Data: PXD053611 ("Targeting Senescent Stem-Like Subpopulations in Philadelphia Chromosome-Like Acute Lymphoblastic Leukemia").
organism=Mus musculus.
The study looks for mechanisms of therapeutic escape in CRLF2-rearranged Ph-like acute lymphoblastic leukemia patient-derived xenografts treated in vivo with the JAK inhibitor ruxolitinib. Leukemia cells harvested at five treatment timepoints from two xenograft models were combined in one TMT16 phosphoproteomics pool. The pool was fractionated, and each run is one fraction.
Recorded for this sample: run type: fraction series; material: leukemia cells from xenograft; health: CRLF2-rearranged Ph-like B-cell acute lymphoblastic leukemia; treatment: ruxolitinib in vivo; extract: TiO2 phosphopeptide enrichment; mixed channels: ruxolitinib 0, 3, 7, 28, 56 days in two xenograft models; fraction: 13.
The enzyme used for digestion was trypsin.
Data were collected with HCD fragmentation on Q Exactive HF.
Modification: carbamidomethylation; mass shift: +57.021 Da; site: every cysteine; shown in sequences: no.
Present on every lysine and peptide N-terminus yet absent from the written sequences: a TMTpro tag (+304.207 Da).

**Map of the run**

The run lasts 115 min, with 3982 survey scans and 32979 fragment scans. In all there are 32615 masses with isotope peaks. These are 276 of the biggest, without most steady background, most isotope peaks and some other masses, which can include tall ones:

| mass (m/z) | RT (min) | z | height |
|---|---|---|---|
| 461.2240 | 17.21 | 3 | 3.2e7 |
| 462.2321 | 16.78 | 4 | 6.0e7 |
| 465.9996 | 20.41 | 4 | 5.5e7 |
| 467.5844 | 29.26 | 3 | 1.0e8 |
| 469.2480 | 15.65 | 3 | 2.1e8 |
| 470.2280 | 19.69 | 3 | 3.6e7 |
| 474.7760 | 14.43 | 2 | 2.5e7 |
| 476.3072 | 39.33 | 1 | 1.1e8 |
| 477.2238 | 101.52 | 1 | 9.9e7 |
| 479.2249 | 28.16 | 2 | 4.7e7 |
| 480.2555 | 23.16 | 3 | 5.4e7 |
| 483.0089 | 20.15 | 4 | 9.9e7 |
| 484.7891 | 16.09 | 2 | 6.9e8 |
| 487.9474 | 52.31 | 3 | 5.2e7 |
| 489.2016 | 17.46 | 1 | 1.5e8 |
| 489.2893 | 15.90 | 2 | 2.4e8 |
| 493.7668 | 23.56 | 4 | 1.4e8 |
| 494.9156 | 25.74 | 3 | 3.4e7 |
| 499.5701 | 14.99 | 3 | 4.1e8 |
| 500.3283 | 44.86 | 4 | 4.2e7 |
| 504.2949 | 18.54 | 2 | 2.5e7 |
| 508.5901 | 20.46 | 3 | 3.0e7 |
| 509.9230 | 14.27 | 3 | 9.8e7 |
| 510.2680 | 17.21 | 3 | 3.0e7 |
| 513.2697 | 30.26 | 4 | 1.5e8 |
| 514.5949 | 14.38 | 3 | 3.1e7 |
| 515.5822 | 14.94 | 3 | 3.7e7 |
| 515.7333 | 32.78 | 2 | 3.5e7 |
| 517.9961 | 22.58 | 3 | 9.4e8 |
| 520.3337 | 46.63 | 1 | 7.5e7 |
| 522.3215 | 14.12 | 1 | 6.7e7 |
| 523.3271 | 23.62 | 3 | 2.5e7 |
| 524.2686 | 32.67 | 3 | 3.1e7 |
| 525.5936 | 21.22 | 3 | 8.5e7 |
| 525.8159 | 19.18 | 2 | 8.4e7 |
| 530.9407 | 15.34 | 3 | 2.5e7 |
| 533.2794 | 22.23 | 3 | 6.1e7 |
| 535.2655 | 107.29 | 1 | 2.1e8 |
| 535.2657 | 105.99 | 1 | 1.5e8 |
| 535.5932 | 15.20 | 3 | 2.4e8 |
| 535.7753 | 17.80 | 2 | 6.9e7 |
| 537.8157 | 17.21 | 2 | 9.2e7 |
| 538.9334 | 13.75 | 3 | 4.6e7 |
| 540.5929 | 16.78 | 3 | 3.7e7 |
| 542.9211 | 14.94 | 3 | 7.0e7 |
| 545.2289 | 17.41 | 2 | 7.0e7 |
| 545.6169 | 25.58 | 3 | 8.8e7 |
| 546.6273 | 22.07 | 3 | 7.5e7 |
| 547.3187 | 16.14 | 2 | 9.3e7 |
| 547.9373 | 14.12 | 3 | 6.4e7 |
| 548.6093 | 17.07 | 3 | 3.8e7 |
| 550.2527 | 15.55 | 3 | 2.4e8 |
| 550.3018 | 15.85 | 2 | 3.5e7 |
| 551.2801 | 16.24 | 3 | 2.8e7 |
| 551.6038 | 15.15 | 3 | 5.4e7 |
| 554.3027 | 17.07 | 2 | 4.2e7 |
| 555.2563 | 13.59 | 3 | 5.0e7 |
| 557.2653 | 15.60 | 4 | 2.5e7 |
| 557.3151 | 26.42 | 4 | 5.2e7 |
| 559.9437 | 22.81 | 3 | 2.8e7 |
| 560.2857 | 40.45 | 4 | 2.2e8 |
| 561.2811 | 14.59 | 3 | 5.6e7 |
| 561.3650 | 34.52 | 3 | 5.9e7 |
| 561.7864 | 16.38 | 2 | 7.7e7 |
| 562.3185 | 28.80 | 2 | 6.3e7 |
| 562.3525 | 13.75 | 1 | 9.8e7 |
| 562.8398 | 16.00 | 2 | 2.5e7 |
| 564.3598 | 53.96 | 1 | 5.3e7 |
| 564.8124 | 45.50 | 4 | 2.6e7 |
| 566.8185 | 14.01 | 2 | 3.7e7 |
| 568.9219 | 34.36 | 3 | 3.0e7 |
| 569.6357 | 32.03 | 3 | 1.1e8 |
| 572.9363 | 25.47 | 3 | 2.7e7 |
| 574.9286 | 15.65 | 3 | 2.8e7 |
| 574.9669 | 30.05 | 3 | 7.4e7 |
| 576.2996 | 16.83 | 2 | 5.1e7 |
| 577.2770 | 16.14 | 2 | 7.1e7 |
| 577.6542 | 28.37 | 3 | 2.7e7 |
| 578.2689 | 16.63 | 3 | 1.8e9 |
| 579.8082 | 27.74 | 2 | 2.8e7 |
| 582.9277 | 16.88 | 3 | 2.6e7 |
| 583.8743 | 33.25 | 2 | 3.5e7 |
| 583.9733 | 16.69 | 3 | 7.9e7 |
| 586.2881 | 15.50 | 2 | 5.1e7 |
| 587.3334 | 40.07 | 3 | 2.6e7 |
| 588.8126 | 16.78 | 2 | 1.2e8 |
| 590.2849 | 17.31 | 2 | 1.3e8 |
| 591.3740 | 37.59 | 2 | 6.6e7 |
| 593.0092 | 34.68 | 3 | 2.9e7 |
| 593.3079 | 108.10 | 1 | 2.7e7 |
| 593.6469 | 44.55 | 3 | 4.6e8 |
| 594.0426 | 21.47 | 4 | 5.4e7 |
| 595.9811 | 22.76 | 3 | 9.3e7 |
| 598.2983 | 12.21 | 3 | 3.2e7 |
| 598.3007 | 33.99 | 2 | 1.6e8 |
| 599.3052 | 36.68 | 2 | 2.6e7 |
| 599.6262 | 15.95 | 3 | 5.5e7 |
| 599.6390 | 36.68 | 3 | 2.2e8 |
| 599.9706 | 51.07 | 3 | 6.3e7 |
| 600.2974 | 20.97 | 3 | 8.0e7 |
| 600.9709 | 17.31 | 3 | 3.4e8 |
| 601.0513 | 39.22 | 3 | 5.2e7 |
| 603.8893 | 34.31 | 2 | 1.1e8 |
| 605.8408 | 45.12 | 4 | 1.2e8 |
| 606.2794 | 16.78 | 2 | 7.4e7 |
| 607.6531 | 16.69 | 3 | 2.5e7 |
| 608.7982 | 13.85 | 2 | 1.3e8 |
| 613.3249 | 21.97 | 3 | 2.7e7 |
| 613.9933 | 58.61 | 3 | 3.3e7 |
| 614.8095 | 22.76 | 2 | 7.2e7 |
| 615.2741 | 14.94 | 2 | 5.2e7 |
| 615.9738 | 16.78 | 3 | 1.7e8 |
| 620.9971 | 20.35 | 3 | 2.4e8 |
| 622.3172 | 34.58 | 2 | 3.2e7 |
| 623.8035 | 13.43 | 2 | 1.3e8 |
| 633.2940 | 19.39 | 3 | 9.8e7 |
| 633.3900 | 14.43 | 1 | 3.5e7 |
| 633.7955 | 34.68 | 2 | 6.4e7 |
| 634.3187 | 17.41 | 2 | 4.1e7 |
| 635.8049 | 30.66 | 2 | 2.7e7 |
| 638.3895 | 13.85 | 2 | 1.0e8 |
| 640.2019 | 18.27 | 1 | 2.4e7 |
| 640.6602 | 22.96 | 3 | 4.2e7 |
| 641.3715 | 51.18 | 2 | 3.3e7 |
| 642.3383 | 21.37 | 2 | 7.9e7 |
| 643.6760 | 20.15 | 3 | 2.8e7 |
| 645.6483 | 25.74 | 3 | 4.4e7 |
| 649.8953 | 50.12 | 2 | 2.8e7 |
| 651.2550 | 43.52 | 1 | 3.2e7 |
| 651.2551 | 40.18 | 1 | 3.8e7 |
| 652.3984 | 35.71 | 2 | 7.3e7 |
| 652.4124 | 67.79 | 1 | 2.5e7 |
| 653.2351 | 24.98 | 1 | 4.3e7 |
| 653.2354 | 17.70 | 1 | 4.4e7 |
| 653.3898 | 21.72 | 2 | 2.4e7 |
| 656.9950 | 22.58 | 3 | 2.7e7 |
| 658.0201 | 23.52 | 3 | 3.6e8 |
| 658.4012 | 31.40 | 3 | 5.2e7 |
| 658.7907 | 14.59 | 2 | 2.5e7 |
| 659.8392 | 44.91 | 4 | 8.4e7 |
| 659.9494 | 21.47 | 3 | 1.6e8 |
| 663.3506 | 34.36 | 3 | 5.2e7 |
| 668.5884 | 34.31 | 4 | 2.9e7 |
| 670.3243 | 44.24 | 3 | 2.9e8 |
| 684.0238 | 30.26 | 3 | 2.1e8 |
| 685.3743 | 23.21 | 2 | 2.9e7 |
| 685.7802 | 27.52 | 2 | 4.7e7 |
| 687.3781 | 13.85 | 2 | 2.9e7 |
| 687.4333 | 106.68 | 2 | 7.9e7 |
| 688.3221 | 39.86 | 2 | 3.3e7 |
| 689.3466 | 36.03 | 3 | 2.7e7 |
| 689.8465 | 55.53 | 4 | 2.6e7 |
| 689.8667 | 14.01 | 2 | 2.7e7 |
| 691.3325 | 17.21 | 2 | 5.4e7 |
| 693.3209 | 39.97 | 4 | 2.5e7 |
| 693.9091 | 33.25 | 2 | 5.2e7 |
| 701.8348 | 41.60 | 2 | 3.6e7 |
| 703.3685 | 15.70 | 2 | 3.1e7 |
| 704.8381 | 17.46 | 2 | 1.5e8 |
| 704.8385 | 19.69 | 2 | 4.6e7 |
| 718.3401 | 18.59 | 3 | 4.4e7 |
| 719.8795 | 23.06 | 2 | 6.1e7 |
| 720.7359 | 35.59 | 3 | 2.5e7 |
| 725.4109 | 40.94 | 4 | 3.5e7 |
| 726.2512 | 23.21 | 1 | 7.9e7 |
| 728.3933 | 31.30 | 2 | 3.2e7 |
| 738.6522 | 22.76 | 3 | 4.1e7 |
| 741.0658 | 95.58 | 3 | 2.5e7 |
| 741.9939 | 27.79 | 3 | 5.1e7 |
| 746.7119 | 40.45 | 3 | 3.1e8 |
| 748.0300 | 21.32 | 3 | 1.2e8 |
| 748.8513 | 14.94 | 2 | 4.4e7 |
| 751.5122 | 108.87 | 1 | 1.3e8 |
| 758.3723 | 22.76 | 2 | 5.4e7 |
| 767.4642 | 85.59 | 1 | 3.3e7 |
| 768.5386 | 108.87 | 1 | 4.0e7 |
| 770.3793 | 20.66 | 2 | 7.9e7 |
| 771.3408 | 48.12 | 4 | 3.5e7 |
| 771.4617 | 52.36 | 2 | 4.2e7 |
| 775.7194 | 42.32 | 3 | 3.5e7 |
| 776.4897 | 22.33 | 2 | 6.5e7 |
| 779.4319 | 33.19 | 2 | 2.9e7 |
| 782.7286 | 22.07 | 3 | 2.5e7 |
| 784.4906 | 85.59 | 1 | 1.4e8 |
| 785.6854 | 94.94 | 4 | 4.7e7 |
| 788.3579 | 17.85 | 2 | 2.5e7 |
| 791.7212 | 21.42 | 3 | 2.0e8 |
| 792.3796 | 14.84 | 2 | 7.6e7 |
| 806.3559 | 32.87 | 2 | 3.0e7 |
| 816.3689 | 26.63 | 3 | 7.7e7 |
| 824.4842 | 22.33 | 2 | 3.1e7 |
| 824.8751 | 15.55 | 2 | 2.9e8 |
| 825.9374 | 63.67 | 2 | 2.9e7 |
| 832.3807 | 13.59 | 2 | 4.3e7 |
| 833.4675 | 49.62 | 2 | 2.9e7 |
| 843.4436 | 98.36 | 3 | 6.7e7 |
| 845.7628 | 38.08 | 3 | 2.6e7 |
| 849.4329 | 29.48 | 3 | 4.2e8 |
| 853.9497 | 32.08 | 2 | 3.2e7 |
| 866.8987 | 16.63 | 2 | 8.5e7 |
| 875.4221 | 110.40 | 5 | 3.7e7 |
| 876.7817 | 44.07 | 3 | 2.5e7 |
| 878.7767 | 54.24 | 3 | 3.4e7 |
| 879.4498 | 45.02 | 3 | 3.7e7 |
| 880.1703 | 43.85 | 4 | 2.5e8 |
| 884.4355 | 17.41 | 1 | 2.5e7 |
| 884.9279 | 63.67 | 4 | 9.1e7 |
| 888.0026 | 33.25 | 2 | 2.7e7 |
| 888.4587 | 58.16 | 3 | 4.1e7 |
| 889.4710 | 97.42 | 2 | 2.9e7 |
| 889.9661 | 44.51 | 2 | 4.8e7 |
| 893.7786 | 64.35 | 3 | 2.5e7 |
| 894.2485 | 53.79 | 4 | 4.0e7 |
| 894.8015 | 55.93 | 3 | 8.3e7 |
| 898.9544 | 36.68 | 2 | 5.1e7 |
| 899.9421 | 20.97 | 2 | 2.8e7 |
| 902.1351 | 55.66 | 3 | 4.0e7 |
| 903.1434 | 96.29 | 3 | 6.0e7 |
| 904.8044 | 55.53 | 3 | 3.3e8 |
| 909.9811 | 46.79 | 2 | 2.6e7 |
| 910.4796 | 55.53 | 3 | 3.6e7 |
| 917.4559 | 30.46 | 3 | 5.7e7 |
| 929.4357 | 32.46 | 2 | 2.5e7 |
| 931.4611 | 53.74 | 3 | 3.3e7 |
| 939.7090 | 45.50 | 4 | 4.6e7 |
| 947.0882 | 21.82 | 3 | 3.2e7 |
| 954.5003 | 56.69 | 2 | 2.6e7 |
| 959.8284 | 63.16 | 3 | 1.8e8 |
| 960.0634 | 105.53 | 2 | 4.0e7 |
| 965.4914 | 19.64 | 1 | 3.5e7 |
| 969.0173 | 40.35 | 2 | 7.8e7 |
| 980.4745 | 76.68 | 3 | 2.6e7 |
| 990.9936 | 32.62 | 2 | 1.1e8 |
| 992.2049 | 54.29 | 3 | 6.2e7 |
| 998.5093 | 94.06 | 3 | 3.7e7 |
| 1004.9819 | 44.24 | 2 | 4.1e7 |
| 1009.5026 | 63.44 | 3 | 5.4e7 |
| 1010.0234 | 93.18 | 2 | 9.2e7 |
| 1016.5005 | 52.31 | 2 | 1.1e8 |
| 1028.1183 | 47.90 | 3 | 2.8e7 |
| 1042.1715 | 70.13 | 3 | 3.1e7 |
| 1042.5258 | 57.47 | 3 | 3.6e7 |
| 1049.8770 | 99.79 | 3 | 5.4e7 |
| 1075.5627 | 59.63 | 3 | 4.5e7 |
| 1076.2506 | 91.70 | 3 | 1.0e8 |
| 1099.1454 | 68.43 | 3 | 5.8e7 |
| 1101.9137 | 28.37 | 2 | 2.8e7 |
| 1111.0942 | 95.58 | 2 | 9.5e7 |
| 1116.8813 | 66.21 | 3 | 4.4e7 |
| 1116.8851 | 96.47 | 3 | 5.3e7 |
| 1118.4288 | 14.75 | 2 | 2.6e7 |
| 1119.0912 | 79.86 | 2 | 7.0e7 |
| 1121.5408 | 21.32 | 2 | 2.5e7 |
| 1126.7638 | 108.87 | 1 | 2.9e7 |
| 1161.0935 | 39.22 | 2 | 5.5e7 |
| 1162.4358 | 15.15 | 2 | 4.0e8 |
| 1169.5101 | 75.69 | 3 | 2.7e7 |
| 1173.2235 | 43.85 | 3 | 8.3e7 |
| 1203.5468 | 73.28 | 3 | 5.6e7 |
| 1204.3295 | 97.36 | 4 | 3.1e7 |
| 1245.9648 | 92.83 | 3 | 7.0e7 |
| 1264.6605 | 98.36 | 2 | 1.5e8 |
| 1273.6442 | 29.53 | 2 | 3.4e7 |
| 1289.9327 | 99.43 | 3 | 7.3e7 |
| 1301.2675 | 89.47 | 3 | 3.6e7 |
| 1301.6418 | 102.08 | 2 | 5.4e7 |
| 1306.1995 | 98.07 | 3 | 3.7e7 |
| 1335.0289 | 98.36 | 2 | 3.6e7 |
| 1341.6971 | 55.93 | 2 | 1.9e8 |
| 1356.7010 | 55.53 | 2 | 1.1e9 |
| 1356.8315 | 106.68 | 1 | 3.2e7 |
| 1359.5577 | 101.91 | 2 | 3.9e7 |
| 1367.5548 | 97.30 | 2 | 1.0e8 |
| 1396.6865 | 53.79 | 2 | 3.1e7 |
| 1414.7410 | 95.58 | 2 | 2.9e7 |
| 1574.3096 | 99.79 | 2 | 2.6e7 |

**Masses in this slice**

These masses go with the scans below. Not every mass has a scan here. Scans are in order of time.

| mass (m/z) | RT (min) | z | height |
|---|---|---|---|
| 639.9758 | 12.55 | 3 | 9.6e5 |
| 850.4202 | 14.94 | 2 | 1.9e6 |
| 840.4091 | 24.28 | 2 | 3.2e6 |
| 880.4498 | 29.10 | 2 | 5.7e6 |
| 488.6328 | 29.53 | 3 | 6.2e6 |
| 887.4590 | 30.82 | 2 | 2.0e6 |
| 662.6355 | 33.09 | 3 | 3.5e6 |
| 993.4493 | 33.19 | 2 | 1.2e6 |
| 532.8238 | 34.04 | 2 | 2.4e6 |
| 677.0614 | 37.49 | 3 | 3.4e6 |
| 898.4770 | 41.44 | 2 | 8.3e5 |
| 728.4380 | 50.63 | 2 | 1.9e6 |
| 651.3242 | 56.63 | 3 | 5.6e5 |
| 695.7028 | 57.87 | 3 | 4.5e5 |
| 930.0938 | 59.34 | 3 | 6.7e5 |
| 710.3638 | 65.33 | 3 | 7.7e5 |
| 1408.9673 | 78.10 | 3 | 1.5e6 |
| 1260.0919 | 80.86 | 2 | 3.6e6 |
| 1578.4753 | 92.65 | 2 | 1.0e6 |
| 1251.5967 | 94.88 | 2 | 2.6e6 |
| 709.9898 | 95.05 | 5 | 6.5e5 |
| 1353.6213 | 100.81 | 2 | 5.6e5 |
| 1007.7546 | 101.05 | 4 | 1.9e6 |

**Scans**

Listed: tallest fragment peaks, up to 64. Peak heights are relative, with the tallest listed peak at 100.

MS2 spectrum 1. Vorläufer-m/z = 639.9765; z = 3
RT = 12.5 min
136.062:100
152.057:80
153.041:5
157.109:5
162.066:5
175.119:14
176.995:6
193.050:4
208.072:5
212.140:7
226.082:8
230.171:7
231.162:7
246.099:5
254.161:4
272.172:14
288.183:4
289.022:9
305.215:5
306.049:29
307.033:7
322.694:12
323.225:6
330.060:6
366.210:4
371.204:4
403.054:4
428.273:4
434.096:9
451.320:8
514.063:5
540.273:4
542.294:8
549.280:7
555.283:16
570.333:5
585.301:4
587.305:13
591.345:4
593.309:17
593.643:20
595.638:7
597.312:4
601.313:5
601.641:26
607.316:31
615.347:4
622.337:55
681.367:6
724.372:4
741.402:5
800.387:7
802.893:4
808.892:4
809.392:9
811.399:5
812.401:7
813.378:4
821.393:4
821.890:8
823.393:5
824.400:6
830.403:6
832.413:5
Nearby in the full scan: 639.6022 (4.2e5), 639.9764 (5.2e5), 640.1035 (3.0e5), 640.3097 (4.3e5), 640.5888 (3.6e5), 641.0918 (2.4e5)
Match: RNS(ph)SSSSSPSERPR (favoured); else RNSS(ph)SSSSPSERPR (outside chance)
Peak assignments (top candidate): 175.119 [y1], 272.172 [y2], 428.273 [y3], 741.402 [y6], 371.204 [y6^2], 231.162 [b1^2], 288.183 [b2^2], 157.109 [y1-H2O], 254.161 [y2-H2O], 724.372 [y6-NH3], 811.399 [y7-NH3], 322.694 [b3-H3PO4^2], 366.210 [b4-H3PO4^2], 540.273 [b8-H3PO4^2], 607.316 [precursor-H3PO4^3], 305.215 [tag ion]

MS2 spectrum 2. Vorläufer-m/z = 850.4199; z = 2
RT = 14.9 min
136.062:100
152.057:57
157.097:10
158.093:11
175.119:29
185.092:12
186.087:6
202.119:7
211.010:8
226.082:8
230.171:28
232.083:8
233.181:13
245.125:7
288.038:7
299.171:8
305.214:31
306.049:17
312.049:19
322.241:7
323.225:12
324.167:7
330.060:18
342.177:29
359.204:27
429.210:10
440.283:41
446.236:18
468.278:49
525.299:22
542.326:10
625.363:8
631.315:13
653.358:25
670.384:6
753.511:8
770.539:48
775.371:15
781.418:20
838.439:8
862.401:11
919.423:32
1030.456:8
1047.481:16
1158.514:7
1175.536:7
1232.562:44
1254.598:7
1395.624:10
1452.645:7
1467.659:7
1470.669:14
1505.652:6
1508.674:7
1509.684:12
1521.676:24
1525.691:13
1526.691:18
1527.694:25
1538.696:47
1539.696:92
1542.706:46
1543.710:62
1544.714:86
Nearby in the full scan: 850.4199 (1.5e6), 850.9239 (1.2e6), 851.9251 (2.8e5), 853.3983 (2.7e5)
Match: YGQQGSGSGQSPSR (secure)
Peak assignments: 175.119 [y1], 359.204 [y3], 446.236 [y4], 631.315 [y6], 775.371 [y8], 862.401 [y9], 919.423 [y10], 1047.481 [y11], 1175.536 [y12], 1232.562 [y13], 468.278 [b1], 525.299 [b2], 653.358 [b3], 781.418 [b4], 838.439 [b5], 1254.598 [b10], 158.093 [y1-NH3], 245.125 [y2-NH3], 342.177 [y3-NH3], 429.210 [y4-NH3], 1030.456 [y11-NH3], 1158.514 [y12-NH3], 440.283 [a1], 625.363 [a3], 305.214 [tag ion]

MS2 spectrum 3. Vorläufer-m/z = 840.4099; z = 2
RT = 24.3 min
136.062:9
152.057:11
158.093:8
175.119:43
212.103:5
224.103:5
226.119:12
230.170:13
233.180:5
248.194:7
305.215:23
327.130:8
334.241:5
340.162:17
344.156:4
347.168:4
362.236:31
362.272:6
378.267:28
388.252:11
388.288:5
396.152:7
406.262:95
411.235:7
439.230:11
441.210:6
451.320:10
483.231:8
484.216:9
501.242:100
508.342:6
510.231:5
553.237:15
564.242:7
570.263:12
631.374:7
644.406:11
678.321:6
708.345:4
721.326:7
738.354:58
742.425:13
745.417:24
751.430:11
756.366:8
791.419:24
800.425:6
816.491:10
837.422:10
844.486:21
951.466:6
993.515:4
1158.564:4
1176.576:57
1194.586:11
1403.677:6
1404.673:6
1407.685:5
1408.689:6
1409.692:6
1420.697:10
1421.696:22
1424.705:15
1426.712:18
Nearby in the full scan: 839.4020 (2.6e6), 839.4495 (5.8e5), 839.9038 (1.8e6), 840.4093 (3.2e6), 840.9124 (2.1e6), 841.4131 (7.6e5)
Match: TPQNVPAS(ph)PGGDR (secure)
Peak assignments: 175.119 [y1], 347.168 [y3], 501.242 [y5], 406.262 [b1], 631.374 [b3], 745.417 [b4], 844.486 [b5], 158.093 [y1-NH3], 483.231 [y5-H2O], 484.216 [y5-NH3], 570.263 [y6-H3PO4], 738.354 [y8-H3PO4], 837.422 [y9-H3PO4], 951.466 [y10-H3PO4], 1176.576 [y12-H3PO4], 378.267 [a1], 816.491 [a5], 791.419 [precursor-H3PO4^2], 212.103 [int PGG], 226.119 [int PQ], 327.130 [int PGGD], 340.162 [int PQN], 439.230 [int PQNV], 305.215 [tag ion]

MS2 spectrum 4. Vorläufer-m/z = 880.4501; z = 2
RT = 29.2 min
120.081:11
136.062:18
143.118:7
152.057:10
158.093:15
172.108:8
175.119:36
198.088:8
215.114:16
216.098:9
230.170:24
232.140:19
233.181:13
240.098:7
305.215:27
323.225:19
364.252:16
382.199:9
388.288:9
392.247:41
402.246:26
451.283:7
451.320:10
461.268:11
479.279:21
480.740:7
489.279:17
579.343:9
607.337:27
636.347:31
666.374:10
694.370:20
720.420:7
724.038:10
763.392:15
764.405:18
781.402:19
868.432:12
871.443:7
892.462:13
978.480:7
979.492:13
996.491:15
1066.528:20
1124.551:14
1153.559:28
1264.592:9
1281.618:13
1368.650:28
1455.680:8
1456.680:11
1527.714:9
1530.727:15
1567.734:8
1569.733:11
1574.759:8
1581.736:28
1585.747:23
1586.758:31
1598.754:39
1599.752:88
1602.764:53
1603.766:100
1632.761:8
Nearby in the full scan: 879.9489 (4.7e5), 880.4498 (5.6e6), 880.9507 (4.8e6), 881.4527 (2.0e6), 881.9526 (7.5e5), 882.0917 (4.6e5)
Match: SSQSSSQQFSGIGR (secure)
Peak assignments: 175.119 [y1], 232.140 [y2], 402.246 [y4], 489.279 [y5], 636.347 [y6], 764.405 [y7], 892.462 [y8], 979.492 [y9], 1066.528 [y10], 1153.559 [y11], 1281.618 [y12], 1368.650 [y13], 392.247 [b1], 479.279 [b2], 607.337 [b3], 694.370 [b4], 781.402 [b5], 868.432 [b6], 996.491 [b7], 1124.551 [b8], 158.093 [y1-NH3], 215.114 [y2-NH3], 1264.592 [y12-NH3], 461.268 [b2-H2O], 763.392 [b5-H2O], 978.480 [b7-H2O], 364.252 [a1], 451.283 [a2], 579.343 [a3], 666.374 [a4], 871.443 [precursor-H2O^2], 198.088 [int SQ-H2O], 216.098 [int SQ], 120.081 [F immonium], 305.215 [tag ion]

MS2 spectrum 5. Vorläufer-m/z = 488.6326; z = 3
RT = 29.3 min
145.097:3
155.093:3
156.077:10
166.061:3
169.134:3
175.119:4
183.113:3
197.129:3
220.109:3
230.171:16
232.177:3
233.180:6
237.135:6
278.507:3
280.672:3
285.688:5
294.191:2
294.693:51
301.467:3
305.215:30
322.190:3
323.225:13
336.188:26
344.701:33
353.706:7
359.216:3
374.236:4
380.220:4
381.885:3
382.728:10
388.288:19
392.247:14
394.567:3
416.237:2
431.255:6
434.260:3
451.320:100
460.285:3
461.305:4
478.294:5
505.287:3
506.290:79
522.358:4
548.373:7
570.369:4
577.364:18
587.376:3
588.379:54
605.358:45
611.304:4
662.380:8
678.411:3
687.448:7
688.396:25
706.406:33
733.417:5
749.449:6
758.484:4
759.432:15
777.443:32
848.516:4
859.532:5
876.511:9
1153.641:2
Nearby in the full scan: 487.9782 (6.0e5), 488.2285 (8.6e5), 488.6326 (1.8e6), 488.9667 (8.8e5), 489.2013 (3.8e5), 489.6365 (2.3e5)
Match: SNVTAVHK (secure)
Peak assignments: 451.320 [y1], 588.379 [y2], 294.693 [y2^2], 687.448 [y3], 758.484 [y4], 859.532 [y5], 392.247 [b1], 506.290 [b2], 605.358 [b3], 706.406 [b4], 777.443 [b5], 876.511 [b6], 570.369 [y2-H2O], 688.396 [b4-H2O], 759.432 [b5-H2O], 478.294 [a2], 577.364 [a3], 678.411 [a4], 749.449 [a5], 848.516 [a6], 237.135 [int VH], 305.215 [tag ion]

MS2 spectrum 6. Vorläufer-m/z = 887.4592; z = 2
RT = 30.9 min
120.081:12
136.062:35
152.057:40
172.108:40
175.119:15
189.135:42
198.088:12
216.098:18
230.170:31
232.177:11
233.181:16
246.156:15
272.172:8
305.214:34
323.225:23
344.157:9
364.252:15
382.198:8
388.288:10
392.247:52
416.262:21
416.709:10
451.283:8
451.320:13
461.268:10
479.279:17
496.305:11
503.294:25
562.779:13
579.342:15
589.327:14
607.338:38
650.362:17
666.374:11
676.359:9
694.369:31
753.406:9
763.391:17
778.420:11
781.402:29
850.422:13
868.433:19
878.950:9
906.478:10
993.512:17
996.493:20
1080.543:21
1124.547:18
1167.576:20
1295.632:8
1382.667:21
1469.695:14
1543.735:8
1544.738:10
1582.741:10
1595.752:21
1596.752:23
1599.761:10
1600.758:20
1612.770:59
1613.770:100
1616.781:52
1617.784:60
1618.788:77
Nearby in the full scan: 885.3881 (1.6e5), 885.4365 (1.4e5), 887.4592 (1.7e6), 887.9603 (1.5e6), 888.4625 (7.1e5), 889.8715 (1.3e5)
Against scan 4, the neutral mass is about 14.02 Da heavier. Shared peaks include that scan's b1, b2, b3, b4, b5, b6, b7 and b8. Moved by the same mass: that scan's y1 to 189.135, y2 to 246.156, y4 to 416.262, y5 to 503.294, y6 to 650.362.
Match: SSQSSSQQFSGIGR(me) (probable)
Peak assignments: 189.135 [y1], 246.156 [y2], 416.262 [y4], 503.294 [y5], 650.362 [y6], 778.420 [y7], 906.478 [y8], 993.512 [y9], 1080.543 [y10], 1167.576 [y11], 1295.632 [y12], 1382.667 [y13], 392.247 [b1], 479.279 [b2], 607.338 [b3], 694.369 [b4], 781.402 [b5], 868.433 [b6], 996.493 [b7], 1124.547 [b8], 172.108 [y1-NH3], 461.268 [b2-H2O], 589.327 [b3-H2O], 676.359 [b4-H2O], 763.391 [b5-H2O], 850.422 [b6-H2O], 364.252 [a1], 451.283 [a2], 579.342 [a3], 666.374 [a4], 753.406 [a5], 878.950 [precursor-NH3^2], 198.088 [int SQ-H2O], 216.098 [int SQ], 344.157 [int SQQ], 120.081 [F immonium], 305.214 [tag ion]

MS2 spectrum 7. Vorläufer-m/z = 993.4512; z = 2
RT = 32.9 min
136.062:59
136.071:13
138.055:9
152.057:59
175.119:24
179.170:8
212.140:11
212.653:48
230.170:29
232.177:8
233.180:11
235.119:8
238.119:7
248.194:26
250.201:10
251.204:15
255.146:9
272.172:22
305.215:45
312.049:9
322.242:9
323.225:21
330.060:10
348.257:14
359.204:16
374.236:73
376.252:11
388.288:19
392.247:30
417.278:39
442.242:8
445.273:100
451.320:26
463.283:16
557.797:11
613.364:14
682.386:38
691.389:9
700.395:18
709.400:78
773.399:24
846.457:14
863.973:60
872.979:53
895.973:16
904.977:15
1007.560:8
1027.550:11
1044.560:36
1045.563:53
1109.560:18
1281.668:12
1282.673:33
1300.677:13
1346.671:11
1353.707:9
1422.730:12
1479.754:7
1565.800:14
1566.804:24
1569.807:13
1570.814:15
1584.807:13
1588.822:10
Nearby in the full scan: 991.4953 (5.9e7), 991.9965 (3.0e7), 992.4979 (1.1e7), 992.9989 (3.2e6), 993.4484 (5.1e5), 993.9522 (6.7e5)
Match: SAPAS(ph)PT(ph)HPGLM(ox)SPR (uncertain); else S(ph)APASPT(ph)HPGLM(ox)SPR (uncertain)
Peak assignments (top candidate): 175.119 [y1], 272.172 [y2], 359.204 [y3], 773.399 [y7], 392.247 [b1], 463.283 [b2], 255.146 [y2-NH3], 442.242 [y4-CH4SO], 709.400 [y7-CH4SO], 846.457 [y8-CH4SO], 445.273 [b2-H2O], 613.364 [b4-H2O], 700.395 [b5-H3PO4], 305.215 [tag ion]

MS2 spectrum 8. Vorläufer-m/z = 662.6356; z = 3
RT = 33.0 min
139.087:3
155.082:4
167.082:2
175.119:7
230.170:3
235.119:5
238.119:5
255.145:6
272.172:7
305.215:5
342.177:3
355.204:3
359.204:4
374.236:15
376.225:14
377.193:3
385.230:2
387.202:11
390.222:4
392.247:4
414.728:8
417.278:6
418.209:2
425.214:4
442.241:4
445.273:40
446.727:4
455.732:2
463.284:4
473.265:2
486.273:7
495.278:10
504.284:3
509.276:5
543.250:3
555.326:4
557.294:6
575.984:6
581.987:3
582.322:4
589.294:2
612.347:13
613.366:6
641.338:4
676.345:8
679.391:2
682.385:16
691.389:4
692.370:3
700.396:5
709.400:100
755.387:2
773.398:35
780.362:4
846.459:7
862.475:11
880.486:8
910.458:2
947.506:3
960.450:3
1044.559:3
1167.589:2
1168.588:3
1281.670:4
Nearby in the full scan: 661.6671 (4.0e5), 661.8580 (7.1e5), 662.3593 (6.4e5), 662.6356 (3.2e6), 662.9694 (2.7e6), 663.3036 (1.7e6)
Match: S(ph)APASPT(ph)HPGLM(ox)SPR (favoured); else S(ph)APAS(ph)PTHPGLM(ox)SPR (outside chance); else SAPAS(ph)PT(ph)HPGLM(ox)SPR (outside chance)
Peak assignments (top candidate): 175.119 [y1], 272.172 [y2], 359.204 [y3], 676.345 [y6], 773.398 [y7], 387.202 [y7^2], 910.458 [y8], 455.732 [y8^2], 543.250 [b2], 255.145 [y2-NH3], 342.177 [y3-NH3], 442.241 [y4-CH4SO], 555.326 [y5-CH4SO], 612.347 [y6-CH4SO], 709.400 [y7-CH4SO], 755.387 [y7-H2O], 355.204 [y7-CH4SO^2], 846.459 [y8-CH4SO], 446.727 [y8-H2O^2], 589.294 [y11-H3PO4^2], 445.273 [b2-H3PO4], 613.366 [b4-H3PO4], 700.396 [b5-H3PO4], 780.362 [b5-H2O], 305.215 [tag ion]

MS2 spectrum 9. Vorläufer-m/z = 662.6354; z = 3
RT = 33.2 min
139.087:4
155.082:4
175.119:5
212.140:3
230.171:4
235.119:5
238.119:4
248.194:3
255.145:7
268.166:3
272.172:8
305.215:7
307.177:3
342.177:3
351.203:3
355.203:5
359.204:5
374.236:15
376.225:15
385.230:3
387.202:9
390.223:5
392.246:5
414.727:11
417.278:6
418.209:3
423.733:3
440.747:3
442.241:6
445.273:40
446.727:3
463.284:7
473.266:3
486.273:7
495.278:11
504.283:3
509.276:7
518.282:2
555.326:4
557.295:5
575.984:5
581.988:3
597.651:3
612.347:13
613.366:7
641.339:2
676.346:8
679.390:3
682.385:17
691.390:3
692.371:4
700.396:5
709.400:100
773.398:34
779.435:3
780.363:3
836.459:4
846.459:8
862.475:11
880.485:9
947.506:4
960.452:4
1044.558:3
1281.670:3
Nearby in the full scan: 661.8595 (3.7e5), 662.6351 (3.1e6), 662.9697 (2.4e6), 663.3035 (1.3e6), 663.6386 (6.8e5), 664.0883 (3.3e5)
Match: SAPAS(ph)PT(ph)HPGLM(ox)SPR (probable); else S(ph)APASPT(ph)HPGLM(ox)SPR (outside chance)
Peak assignments (top candidate): 175.119 [y1], 272.172 [y2], 359.204 [y3], 676.346 [y6], 773.398 [y7], 387.202 [y7^2], 392.246 [b1], 463.284 [b2], 255.145 [y2-NH3], 342.177 [y3-NH3], 442.241 [y4-CH4SO], 555.326 [y5-CH4SO], 612.347 [y6-CH4SO], 709.400 [y7-CH4SO], 355.203 [y7-CH4SO^2], 846.459 [y8-CH4SO], 446.727 [y8-H2O^2], 445.273 [b2-H2O], 613.366 [b4-H2O], 700.396 [b5-H3PO4], 780.363 [b5-H2O], 268.166 [int PGL], 305.215 [tag ion]

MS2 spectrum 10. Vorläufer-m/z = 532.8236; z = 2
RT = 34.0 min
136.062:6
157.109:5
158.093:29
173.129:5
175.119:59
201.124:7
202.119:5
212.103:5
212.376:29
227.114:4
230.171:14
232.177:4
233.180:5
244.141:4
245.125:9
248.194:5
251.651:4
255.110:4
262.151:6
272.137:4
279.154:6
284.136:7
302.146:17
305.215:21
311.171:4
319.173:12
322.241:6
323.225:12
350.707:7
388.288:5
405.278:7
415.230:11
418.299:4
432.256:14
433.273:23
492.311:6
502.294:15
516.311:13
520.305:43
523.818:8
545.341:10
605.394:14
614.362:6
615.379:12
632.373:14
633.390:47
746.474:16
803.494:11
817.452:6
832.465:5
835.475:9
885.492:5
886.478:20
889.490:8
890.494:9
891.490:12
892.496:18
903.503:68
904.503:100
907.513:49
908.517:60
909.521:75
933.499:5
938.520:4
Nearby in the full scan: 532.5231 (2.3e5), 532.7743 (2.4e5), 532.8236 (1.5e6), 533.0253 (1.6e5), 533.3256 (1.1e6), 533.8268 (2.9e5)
Match: QSLLGSR (secure)
Peak assignments: 175.119 [y1], 262.151 [y2], 319.173 [y3], 432.256 [y4], 545.341 [y5], 632.373 [y6], 433.273 [b1], 520.305 [b2], 633.390 [b3], 746.474 [b4], 803.494 [b5], 157.109 [y1-H2O], 158.093 [y1-NH3], 244.141 [y2-H2O], 245.125 [y2-NH3], 302.146 [y3-NH3], 415.230 [y4-NH3], 614.362 [y6-H2O], 502.294 [b2-H2O], 615.379 [b3-H2O], 405.278 [a1], 492.311 [a2], 605.394 [a3], 523.818 [precursor-H2O^2], 305.215 [tag ion]

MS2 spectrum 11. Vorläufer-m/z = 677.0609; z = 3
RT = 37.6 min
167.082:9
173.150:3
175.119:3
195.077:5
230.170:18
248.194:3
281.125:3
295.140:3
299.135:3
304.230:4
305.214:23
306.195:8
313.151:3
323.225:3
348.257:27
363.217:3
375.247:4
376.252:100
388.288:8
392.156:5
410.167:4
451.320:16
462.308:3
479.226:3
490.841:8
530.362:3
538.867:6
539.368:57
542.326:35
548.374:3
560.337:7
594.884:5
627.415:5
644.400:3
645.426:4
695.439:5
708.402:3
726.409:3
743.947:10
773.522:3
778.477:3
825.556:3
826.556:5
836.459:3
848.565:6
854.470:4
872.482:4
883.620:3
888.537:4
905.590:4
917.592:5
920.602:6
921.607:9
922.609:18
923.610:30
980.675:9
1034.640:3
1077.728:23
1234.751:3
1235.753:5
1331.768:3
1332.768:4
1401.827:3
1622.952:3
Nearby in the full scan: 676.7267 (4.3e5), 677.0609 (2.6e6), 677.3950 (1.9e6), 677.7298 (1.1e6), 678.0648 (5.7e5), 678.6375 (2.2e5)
Match: APS(ph)PSQPPKK (probable); else APSPS(ph)QPPKK (outside chance)
Peak assignments (top candidate): 451.320 [y1], 883.620 [y2], 980.675 [y3], 490.841 [y3^2], 1077.728 [y4], 539.368 [y4^2], 695.439 [y7^2], 376.252 [b1], 594.884 [y5-NH3^2], 778.477 [y9-H3PO4^2], 542.326 [b3-H3PO4], 726.409 [b5-H3PO4], 854.470 [b6-H3PO4], 348.257 [a1], 644.400 [precursor-H3PO4^3], 295.140 [int PSQ-H2O], 313.151 [int PSQ], 530.362 [int PK], 627.415 [int PPK], 305.214 [tag ion]

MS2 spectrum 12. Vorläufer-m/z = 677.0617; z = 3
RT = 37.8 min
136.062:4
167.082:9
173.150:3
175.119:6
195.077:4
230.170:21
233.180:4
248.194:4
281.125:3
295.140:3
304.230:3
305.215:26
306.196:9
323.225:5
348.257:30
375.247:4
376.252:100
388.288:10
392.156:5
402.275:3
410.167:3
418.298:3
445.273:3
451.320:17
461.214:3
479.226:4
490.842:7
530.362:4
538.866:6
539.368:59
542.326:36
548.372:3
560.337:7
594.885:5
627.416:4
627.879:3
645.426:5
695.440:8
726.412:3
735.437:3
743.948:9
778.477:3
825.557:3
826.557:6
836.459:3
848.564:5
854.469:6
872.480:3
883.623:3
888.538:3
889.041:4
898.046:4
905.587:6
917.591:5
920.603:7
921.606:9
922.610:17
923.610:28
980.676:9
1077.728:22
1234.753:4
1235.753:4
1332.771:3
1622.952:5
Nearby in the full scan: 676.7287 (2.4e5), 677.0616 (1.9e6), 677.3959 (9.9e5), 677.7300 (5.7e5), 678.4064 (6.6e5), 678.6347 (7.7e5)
The same precursor as scan 11 and at about the same time. The peaks in common include that scan's b1, y1, y2, y3, y3^2, y4, y4^2 and y7^2.
Match: APS(ph)PSQPPKK (probable); else APSPS(ph)QPPKK (outside chance)
Peak assignments (top candidate): 451.320 [y1], 883.623 [y2], 980.676 [y3], 490.842 [y3^2], 1077.728 [y4], 539.368 [y4^2], 695.440 [y7^2], 376.252 [b1], 594.885 [y5-NH3^2], 778.477 [y9-H3PO4^2], 542.326 [b3-H3PO4], 726.412 [b5-H3PO4], 854.469 [b6-H3PO4], 348.257 [a1], 530.362 [int PK], 627.416 [int PPK], 305.215 [tag ion]

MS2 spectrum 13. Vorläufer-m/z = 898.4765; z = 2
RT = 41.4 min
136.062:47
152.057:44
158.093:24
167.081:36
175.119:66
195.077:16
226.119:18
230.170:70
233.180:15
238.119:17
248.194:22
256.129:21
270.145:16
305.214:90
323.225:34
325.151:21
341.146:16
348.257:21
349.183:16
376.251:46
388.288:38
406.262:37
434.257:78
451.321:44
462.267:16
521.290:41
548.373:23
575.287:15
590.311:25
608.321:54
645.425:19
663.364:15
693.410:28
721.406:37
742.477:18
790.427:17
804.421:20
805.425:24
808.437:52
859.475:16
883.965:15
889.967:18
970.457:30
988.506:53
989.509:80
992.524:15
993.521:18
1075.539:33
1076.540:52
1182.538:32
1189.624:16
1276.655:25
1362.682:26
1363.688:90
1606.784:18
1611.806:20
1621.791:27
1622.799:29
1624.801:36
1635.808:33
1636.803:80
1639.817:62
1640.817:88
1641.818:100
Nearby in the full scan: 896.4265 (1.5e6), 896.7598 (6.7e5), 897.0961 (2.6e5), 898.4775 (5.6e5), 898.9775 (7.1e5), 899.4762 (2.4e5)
Match: ESSLSPSPASSISSR (secure)
Peak assignments: 175.119 [y1], 349.183 [y3], 462.267 [y4], 804.421 [y8], 988.506 [y10], 1075.539 [y11], 1362.682 [y14], 434.257 [b1], 521.290 [b2], 608.321 [b3], 721.406 [b4], 808.437 [b5], 992.524 [b7], 158.093 [y1-NH3], 590.311 [b3-H2O], 790.427 [b5-H2O], 406.262 [a1], 693.410 [a4], 238.119 [int SPA-H2O], 256.129 [int SPA], 305.214 [tag ion], 993.521 [b7 13C]

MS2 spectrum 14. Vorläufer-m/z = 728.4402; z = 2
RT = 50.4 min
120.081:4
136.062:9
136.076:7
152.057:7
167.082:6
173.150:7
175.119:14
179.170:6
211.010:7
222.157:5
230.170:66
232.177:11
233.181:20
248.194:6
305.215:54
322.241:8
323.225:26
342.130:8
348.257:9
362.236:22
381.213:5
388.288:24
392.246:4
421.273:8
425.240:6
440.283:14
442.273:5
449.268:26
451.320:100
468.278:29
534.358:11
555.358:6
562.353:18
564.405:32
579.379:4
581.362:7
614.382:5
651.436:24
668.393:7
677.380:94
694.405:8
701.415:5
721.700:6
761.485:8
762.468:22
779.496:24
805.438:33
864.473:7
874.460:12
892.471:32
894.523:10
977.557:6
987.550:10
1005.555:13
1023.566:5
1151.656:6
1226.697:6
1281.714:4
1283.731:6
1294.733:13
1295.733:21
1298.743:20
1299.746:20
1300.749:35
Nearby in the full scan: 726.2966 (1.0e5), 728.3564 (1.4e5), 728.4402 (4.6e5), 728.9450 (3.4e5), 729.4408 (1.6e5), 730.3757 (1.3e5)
Match: GSLDQSLK (secure)
Peak assignments: 451.320 [y1], 564.405 [y2], 651.436 [y3], 779.496 [y4], 894.523 [y5], 362.236 [b1], 449.268 [b2], 562.353 [b3], 677.380 [b4], 805.438 [b5], 892.471 [b6], 1005.555 [b7], 761.485 [y4-H2O], 762.468 [y4-NH3], 874.460 [b6-H2O], 987.550 [b7-H2O], 421.273 [a2], 534.358 [a3], 864.473 [a6], 977.557 [a7], 305.215 [tag ion]

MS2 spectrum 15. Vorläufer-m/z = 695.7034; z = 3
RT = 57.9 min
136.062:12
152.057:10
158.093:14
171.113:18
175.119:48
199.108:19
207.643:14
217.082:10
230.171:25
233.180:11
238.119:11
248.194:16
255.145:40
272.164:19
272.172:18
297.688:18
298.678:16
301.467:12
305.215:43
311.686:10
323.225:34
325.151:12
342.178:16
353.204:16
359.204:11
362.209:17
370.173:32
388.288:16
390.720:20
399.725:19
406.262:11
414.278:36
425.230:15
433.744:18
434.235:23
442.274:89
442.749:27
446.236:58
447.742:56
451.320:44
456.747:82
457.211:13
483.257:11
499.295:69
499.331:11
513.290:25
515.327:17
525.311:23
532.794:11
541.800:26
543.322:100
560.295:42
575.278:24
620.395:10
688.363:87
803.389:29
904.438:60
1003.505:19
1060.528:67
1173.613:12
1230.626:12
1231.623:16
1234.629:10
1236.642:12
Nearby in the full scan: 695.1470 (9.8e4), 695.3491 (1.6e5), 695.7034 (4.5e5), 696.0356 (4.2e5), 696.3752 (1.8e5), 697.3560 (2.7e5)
Match: HTPTGNLGVTDLESSPR (secure)
Peak assignments: 175.119 [y1], 272.172 [y2], 359.204 [y3], 446.236 [y4], 575.278 [y5], 688.363 [y6], 803.389 [y7], 904.438 [y8], 1003.505 [y9], 1060.528 [y10], 1173.613 [y11], 442.274 [b1], 543.322 [b2], 272.164 [b2^2], 399.725 [b5^2], 456.747 [b6^2], 513.290 [b7^2], 541.800 [b8^2], 158.093 [y1-NH3], 255.145 [y2-NH3], 342.178 [y3-NH3], 525.311 [b2-H2O], 311.686 [b3-H2O^2], 362.209 [b4-H2O^2], 390.720 [b5-H2O^2], 447.742 [b6-H2O^2], 532.794 [b8-H2O^2], 414.278 [a1], 515.327 [a2], 171.113 [int LG], 199.108 [int TP], 217.082 [int TD], 370.173 [int PTGN], 483.257 [int PTGNL], 305.215 [tag ion]

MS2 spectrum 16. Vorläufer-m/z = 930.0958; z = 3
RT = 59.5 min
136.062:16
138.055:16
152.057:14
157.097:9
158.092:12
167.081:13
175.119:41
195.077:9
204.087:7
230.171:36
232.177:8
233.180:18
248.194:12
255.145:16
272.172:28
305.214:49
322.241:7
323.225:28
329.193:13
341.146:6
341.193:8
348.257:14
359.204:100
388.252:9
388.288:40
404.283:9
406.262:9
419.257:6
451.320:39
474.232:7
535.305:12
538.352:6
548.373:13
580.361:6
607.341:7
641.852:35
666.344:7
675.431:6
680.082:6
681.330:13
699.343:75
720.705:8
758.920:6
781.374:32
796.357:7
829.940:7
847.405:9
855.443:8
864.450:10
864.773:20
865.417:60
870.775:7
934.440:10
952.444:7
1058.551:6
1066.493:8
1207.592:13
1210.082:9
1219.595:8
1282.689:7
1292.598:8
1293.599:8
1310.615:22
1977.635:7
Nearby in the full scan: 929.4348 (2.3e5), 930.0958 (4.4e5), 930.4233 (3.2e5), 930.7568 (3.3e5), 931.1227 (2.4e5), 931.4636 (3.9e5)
Match: TEMDKS(ph)PFNSPS(ph)PQDSPR (secure)
Peak assignments: 175.119 [y1], 272.172 [y2], 359.204 [y3], 474.232 [y4], 699.343 [y6], 406.262 [b1], 535.305 [b2], 666.344 [b3], 781.374 [b4], 607.341 [b5^2], 158.092 [y1-NH3], 255.145 [y2-NH3], 341.193 [y3-H2O], 681.330 [y6-H2O], 865.417 [y8-H3PO4], 952.444 [y9-H3PO4], 1066.493 [y10-H3PO4], 1310.615 [y12-H3PO4], 1282.689 [b6-H3PO4], 641.852 [b6-H3PO4^2], 864.450 [b10-H3PO4^2], 341.146 [int PQD], 305.214 [tag ion]

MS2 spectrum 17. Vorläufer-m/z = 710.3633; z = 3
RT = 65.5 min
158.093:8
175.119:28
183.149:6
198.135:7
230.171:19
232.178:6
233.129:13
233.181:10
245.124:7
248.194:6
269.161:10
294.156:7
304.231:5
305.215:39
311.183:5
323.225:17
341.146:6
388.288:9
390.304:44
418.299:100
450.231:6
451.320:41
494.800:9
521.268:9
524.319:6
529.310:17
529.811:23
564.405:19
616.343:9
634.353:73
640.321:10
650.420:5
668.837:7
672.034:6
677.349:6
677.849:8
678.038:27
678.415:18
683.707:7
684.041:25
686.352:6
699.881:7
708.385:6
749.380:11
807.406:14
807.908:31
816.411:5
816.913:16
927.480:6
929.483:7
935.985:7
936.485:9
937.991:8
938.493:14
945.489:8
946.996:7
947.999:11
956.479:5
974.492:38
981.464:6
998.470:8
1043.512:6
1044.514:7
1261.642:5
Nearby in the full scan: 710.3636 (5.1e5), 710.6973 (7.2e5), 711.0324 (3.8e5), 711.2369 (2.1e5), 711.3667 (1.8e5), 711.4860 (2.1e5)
Match: IPYPGRS(ph)PQDLASTSR (secure)
Peak assignments: 175.119 [y1], 450.231 [y4], 521.268 [y5], 634.353 [y6], 749.380 [y7], 974.492 [y9], 418.299 [b1], 678.415 [b3], 494.800 [b6^2], 158.093 [y1-NH3], 245.124 [y2-NH3], 616.343 [y6-H2O], 956.479 [y9-H2O], 1043.512 [y10-H3PO4], 677.349 [y13-H3PO4^2], 807.406 [y15-H3PO4^2], 529.310 [b7-H3PO4^2], 390.304 [a1], 650.420 [a3], 311.183 [int PGR], 341.146 [int PQD], 305.215 [tag ion], 677.849 [y13-H3PO4^2 13C], 1044.514 [y10-H3PO4 13C]

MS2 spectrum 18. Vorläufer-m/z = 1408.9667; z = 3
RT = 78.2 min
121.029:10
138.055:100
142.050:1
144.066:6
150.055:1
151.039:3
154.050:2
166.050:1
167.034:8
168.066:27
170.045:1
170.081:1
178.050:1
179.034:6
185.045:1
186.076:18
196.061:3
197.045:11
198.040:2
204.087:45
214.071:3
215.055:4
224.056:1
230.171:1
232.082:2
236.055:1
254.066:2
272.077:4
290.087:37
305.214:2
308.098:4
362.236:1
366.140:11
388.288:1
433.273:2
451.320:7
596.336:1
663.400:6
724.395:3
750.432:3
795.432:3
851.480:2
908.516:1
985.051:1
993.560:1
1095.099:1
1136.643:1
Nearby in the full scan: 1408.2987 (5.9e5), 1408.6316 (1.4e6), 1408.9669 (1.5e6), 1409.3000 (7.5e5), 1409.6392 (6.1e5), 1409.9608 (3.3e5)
Match: GAYQALN(HexNAc4Hex5NeuGc2)LTSPDK via the M+2 peak (probable)
Peak assignments: 451.320 [y1], 663.400 [y3], 750.432 [y4], 851.480 [y5], 362.236 [b1], 433.273 [b2], 596.336 [b3], 724.395 [b4], 795.432 [b5], 908.516 [b6], 138.055 [HexNAc fragment oxonium], 144.066 [HexNAc fragment oxonium], 168.066 [HexNAc-2H2O oxonium], 186.076 [HexNAc-H2O oxonium], 204.087 [HexNAc oxonium], 290.087 [NeuGc-H2O oxonium], 308.098 [NeuGc oxonium], 366.140 [HexHexNAc oxonium], 993.560 [Y0^2], 1095.099 [Y1^2], 305.214 [tag ion]

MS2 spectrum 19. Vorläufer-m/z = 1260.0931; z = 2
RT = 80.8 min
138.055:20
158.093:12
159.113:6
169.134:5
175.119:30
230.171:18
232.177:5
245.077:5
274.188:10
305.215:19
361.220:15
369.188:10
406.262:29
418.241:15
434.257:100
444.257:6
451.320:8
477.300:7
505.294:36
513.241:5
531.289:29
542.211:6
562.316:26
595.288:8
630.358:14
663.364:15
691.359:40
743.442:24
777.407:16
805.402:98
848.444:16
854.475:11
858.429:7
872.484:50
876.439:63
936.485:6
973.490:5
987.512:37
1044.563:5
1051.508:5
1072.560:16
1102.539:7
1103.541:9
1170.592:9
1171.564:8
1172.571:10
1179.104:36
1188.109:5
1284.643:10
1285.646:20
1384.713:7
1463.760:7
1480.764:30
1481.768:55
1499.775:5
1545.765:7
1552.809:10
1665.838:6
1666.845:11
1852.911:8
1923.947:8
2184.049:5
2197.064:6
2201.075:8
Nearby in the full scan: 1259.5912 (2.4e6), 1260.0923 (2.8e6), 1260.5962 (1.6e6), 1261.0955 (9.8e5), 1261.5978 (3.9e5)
Match: EAGENAPVLS(ph)DDELVSM(ox)SVR via the M+1 peak (secure)
Peak assignments: 175.119 [y1], 274.188 [y2], 361.220 [y3], 595.288 [y5], 936.485 [y8], 1051.508 [y9], 434.257 [b1], 505.294 [b2], 562.316 [b3], 691.359 [b4], 805.402 [b5], 876.439 [b6], 973.490 [b7], 1072.560 [b8], 158.093 [y1-NH3], 444.257 [y4-CH4SO], 531.289 [y5-CH4SO], 630.358 [y6-CH4SO], 743.442 [y7-CH4SO], 872.484 [y8-CH4SO], 987.512 [y9-CH4SO], 1102.539 [y10-CH4SO], 858.429 [b6-H2O], 406.262 [a1], 477.300 [a2], 663.364 [a4], 777.407 [a5], 848.444 [a6], 1044.563 [a8], 245.077 [int DE], 305.215 [tag ion], 1103.541 [y10-CH4SO 13C]

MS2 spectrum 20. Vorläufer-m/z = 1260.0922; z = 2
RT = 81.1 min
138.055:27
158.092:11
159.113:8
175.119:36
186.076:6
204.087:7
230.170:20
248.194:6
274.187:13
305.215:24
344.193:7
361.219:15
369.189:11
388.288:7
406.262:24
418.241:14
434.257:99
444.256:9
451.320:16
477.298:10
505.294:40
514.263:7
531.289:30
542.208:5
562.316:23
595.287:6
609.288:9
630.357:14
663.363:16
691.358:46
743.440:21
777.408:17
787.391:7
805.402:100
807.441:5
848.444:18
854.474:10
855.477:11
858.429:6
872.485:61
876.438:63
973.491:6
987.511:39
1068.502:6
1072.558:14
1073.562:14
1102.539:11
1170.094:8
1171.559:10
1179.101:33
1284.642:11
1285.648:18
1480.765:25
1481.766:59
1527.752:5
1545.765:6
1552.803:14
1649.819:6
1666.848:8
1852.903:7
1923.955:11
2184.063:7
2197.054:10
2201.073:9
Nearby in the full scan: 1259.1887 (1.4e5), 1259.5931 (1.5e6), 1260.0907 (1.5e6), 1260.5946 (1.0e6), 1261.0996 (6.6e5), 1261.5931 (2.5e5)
Match: EAGENAPVLS(ph)DDELVSM(ox)SVR via the M+1 peak (secure)
Peak assignments: 175.119 [y1], 274.187 [y2], 361.219 [y3], 595.287 [y5], 807.441 [y7], 434.257 [b1], 505.294 [b2], 562.316 [b3], 691.358 [b4], 805.402 [b5], 876.438 [b6], 973.491 [b7], 1072.558 [b8], 158.092 [y1-NH3], 344.193 [y3-NH3], 444.256 [y4-CH4SO], 531.289 [y5-CH4SO], 630.357 [y6-CH4SO], 743.440 [y7-CH4SO], 872.485 [y8-CH4SO], 987.511 [y9-CH4SO], 1102.539 [y10-CH4SO], 787.391 [b5-H2O], 858.429 [b6-H2O], 406.262 [a1], 477.298 [a2], 663.363 [a4], 777.408 [a5], 848.444 [a6], 305.215 [tag ion], 1073.562 [b8 13C]

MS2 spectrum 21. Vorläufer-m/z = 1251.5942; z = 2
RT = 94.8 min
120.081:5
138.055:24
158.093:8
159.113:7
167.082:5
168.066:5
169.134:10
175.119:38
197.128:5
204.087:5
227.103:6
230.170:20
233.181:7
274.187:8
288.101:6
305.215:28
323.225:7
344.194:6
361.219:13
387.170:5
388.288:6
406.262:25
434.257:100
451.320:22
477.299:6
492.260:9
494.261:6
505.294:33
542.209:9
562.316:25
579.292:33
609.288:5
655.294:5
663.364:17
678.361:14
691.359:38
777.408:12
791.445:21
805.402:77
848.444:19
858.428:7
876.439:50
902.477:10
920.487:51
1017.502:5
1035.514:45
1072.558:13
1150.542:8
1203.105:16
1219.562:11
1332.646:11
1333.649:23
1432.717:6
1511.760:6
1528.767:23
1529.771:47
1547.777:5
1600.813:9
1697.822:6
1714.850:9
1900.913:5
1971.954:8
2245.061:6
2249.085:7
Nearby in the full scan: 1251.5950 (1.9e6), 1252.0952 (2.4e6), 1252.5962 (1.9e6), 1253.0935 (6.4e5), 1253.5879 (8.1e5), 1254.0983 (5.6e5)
Match: EAGENAPVLS(ph)DDELVSMSVR (secure)
Peak assignments: 175.119 [y1], 274.187 [y2], 361.219 [y3], 492.260 [y4], 579.292 [y5], 678.361 [y6], 791.445 [y7], 920.487 [y8], 1035.514 [y9], 1150.542 [y10], 434.257 [b1], 505.294 [b2], 562.316 [b3], 691.359 [b4], 805.402 [b5], 876.439 [b6], 1072.558 [b8], 158.093 [y1-NH3], 344.194 [y3-NH3], 902.477 [y8-H2O], 1017.502 [y9-H2O], 1219.562 [y11-H3PO4], 1332.646 [y12-H3PO4], 1528.767 [y14-H3PO4], 858.428 [b6-H2O], 406.262 [a1], 477.299 [a2], 663.364 [a4], 777.408 [a5], 848.444 [a6], 169.134 [int PV-CO], 197.128 [int PV], 305.215 [tag ion]

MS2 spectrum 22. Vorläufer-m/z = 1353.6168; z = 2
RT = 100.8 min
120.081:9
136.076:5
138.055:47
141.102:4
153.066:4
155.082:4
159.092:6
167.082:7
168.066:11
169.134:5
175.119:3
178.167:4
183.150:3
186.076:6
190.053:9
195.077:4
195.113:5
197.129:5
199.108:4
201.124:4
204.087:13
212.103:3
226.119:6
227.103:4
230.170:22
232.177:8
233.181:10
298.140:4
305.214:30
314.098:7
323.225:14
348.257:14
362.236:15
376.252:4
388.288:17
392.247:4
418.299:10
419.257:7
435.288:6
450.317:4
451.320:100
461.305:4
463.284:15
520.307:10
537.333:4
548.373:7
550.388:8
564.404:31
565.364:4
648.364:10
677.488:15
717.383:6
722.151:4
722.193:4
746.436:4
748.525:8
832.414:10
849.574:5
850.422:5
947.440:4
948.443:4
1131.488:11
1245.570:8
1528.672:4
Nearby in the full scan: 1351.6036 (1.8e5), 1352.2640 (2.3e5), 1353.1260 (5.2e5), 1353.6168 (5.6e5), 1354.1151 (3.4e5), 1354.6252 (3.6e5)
Match: GTGQS(ph)DDS(ph)DIWDDTALIK via the M+1 peak (probable)
Peak assignments: 451.320 [y1], 564.404 [y2], 677.488 [y3], 748.525 [y4], 849.574 [y5], 362.236 [b1], 463.284 [b2], 520.307 [b3], 648.364 [b4], 717.383 [b5-H3PO4], 832.414 [b6-H3PO4], 947.440 [b7-H3PO4], 435.288 [a2], 159.092 [W immonium], 305.214 [tag ion], 948.443 [b7-H3PO4 13C]

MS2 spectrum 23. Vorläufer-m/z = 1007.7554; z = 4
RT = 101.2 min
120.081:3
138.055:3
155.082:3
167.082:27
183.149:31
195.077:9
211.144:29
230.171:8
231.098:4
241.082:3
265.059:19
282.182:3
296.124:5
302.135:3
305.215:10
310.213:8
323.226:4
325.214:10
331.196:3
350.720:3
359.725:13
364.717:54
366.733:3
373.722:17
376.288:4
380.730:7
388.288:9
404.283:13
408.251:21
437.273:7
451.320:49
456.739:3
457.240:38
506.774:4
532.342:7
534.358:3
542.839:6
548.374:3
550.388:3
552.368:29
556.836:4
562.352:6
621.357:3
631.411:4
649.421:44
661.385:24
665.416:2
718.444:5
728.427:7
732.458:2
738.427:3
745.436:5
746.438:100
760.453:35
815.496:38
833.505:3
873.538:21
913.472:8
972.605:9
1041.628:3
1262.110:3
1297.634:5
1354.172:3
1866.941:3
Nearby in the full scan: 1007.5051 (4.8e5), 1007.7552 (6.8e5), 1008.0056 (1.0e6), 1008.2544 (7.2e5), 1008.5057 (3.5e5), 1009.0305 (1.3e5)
Match: VQEVLVS(ph)AEEETEHPGNSATEALPLVPS(ph)PTK via the M+1 peak (probable)
Peak assignments: 451.320 [y1], 552.368 [y2], 649.421 [y3], 325.214 [y3^2], 913.472 [y5], 457.240 [y5^2], 506.774 [y6^2], 404.283 [b1], 532.342 [b2], 661.385 [b3], 760.453 [b4], 873.538 [b5], 972.605 [b6], 534.358 [y2-H2O], 631.411 [y3-H2O], 718.444 [y4-H3PO4], 359.725 [y4-H3PO4^2], 815.496 [y5-H3PO4], 408.251 [y5-H3PO4^2], 1041.628 [b7-H3PO4], 1866.941 [b14-H3PO4], 1262.110 [b21-H3PO4^2], 1297.634 [b22-H3PO4^2], 1354.172 [b23-H3PO4^2], 376.288 [a1], 732.458 [a4], 155.082 [int PG], 183.149 [int LP-CO], 211.144 [int LP], 231.098 [int ET], 265.059 [int PS(ph)], 282.182 [int ALP], 302.135 [int ATE], 310.213 [int PLV], 305.215 [tag ion]

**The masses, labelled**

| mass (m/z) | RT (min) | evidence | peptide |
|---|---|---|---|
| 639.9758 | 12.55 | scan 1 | RNS(ph)SSSSSPSERPR (site uncertain) |
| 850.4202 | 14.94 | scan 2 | YGQQGSGSGQSPSR |
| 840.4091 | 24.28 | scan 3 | TPQNVPAS(ph)PGGDR |
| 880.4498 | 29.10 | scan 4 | SSQSSSQQFSGIGR |
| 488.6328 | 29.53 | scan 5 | SNVTAVHK |
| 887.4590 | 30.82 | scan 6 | SSQSSSQQFSGIGR(me) |
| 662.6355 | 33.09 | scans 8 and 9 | SAPAS(ph)PT(ph)HPGLM(ox)SPR (site uncertain) |
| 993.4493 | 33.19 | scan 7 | SAPAS(ph)PT(ph)HPGLM(ox)SPR (site uncertain) |
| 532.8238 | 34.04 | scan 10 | QSLLGSR |
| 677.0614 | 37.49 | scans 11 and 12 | APS(ph)PSQPPKK (site uncertain) |
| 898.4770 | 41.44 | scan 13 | ESSLSPSPASSISSR |
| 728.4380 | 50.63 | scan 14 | GSLDQSLK |
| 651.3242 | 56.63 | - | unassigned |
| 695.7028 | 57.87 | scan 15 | HTPTGNLGVTDLESSPR |
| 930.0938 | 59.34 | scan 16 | TEMDKS(ph)PFNSPS(ph)PQDSPR |
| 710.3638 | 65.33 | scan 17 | IPYPGRS(ph)PQDLASTSR |
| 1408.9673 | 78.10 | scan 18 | GAYQALN(HexNAc4Hex5NeuGc2)LTSPDK via the M+2 peak |
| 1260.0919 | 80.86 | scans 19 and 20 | EAGENAPVLS(ph)DDELVSM(ox)SVR via the M+1 peak |
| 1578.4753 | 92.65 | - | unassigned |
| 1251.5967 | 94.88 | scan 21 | EAGENAPVLS(ph)DDELVSMSVR |
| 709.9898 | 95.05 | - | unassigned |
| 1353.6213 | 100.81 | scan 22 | GTGQS(ph)DDS(ph)DIWDDTALIK via the M+1 peak |
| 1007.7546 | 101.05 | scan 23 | VQEVLVS(ph)AEEETEHPGNSATEALPLVPS(ph)PTK via the M+1 peak |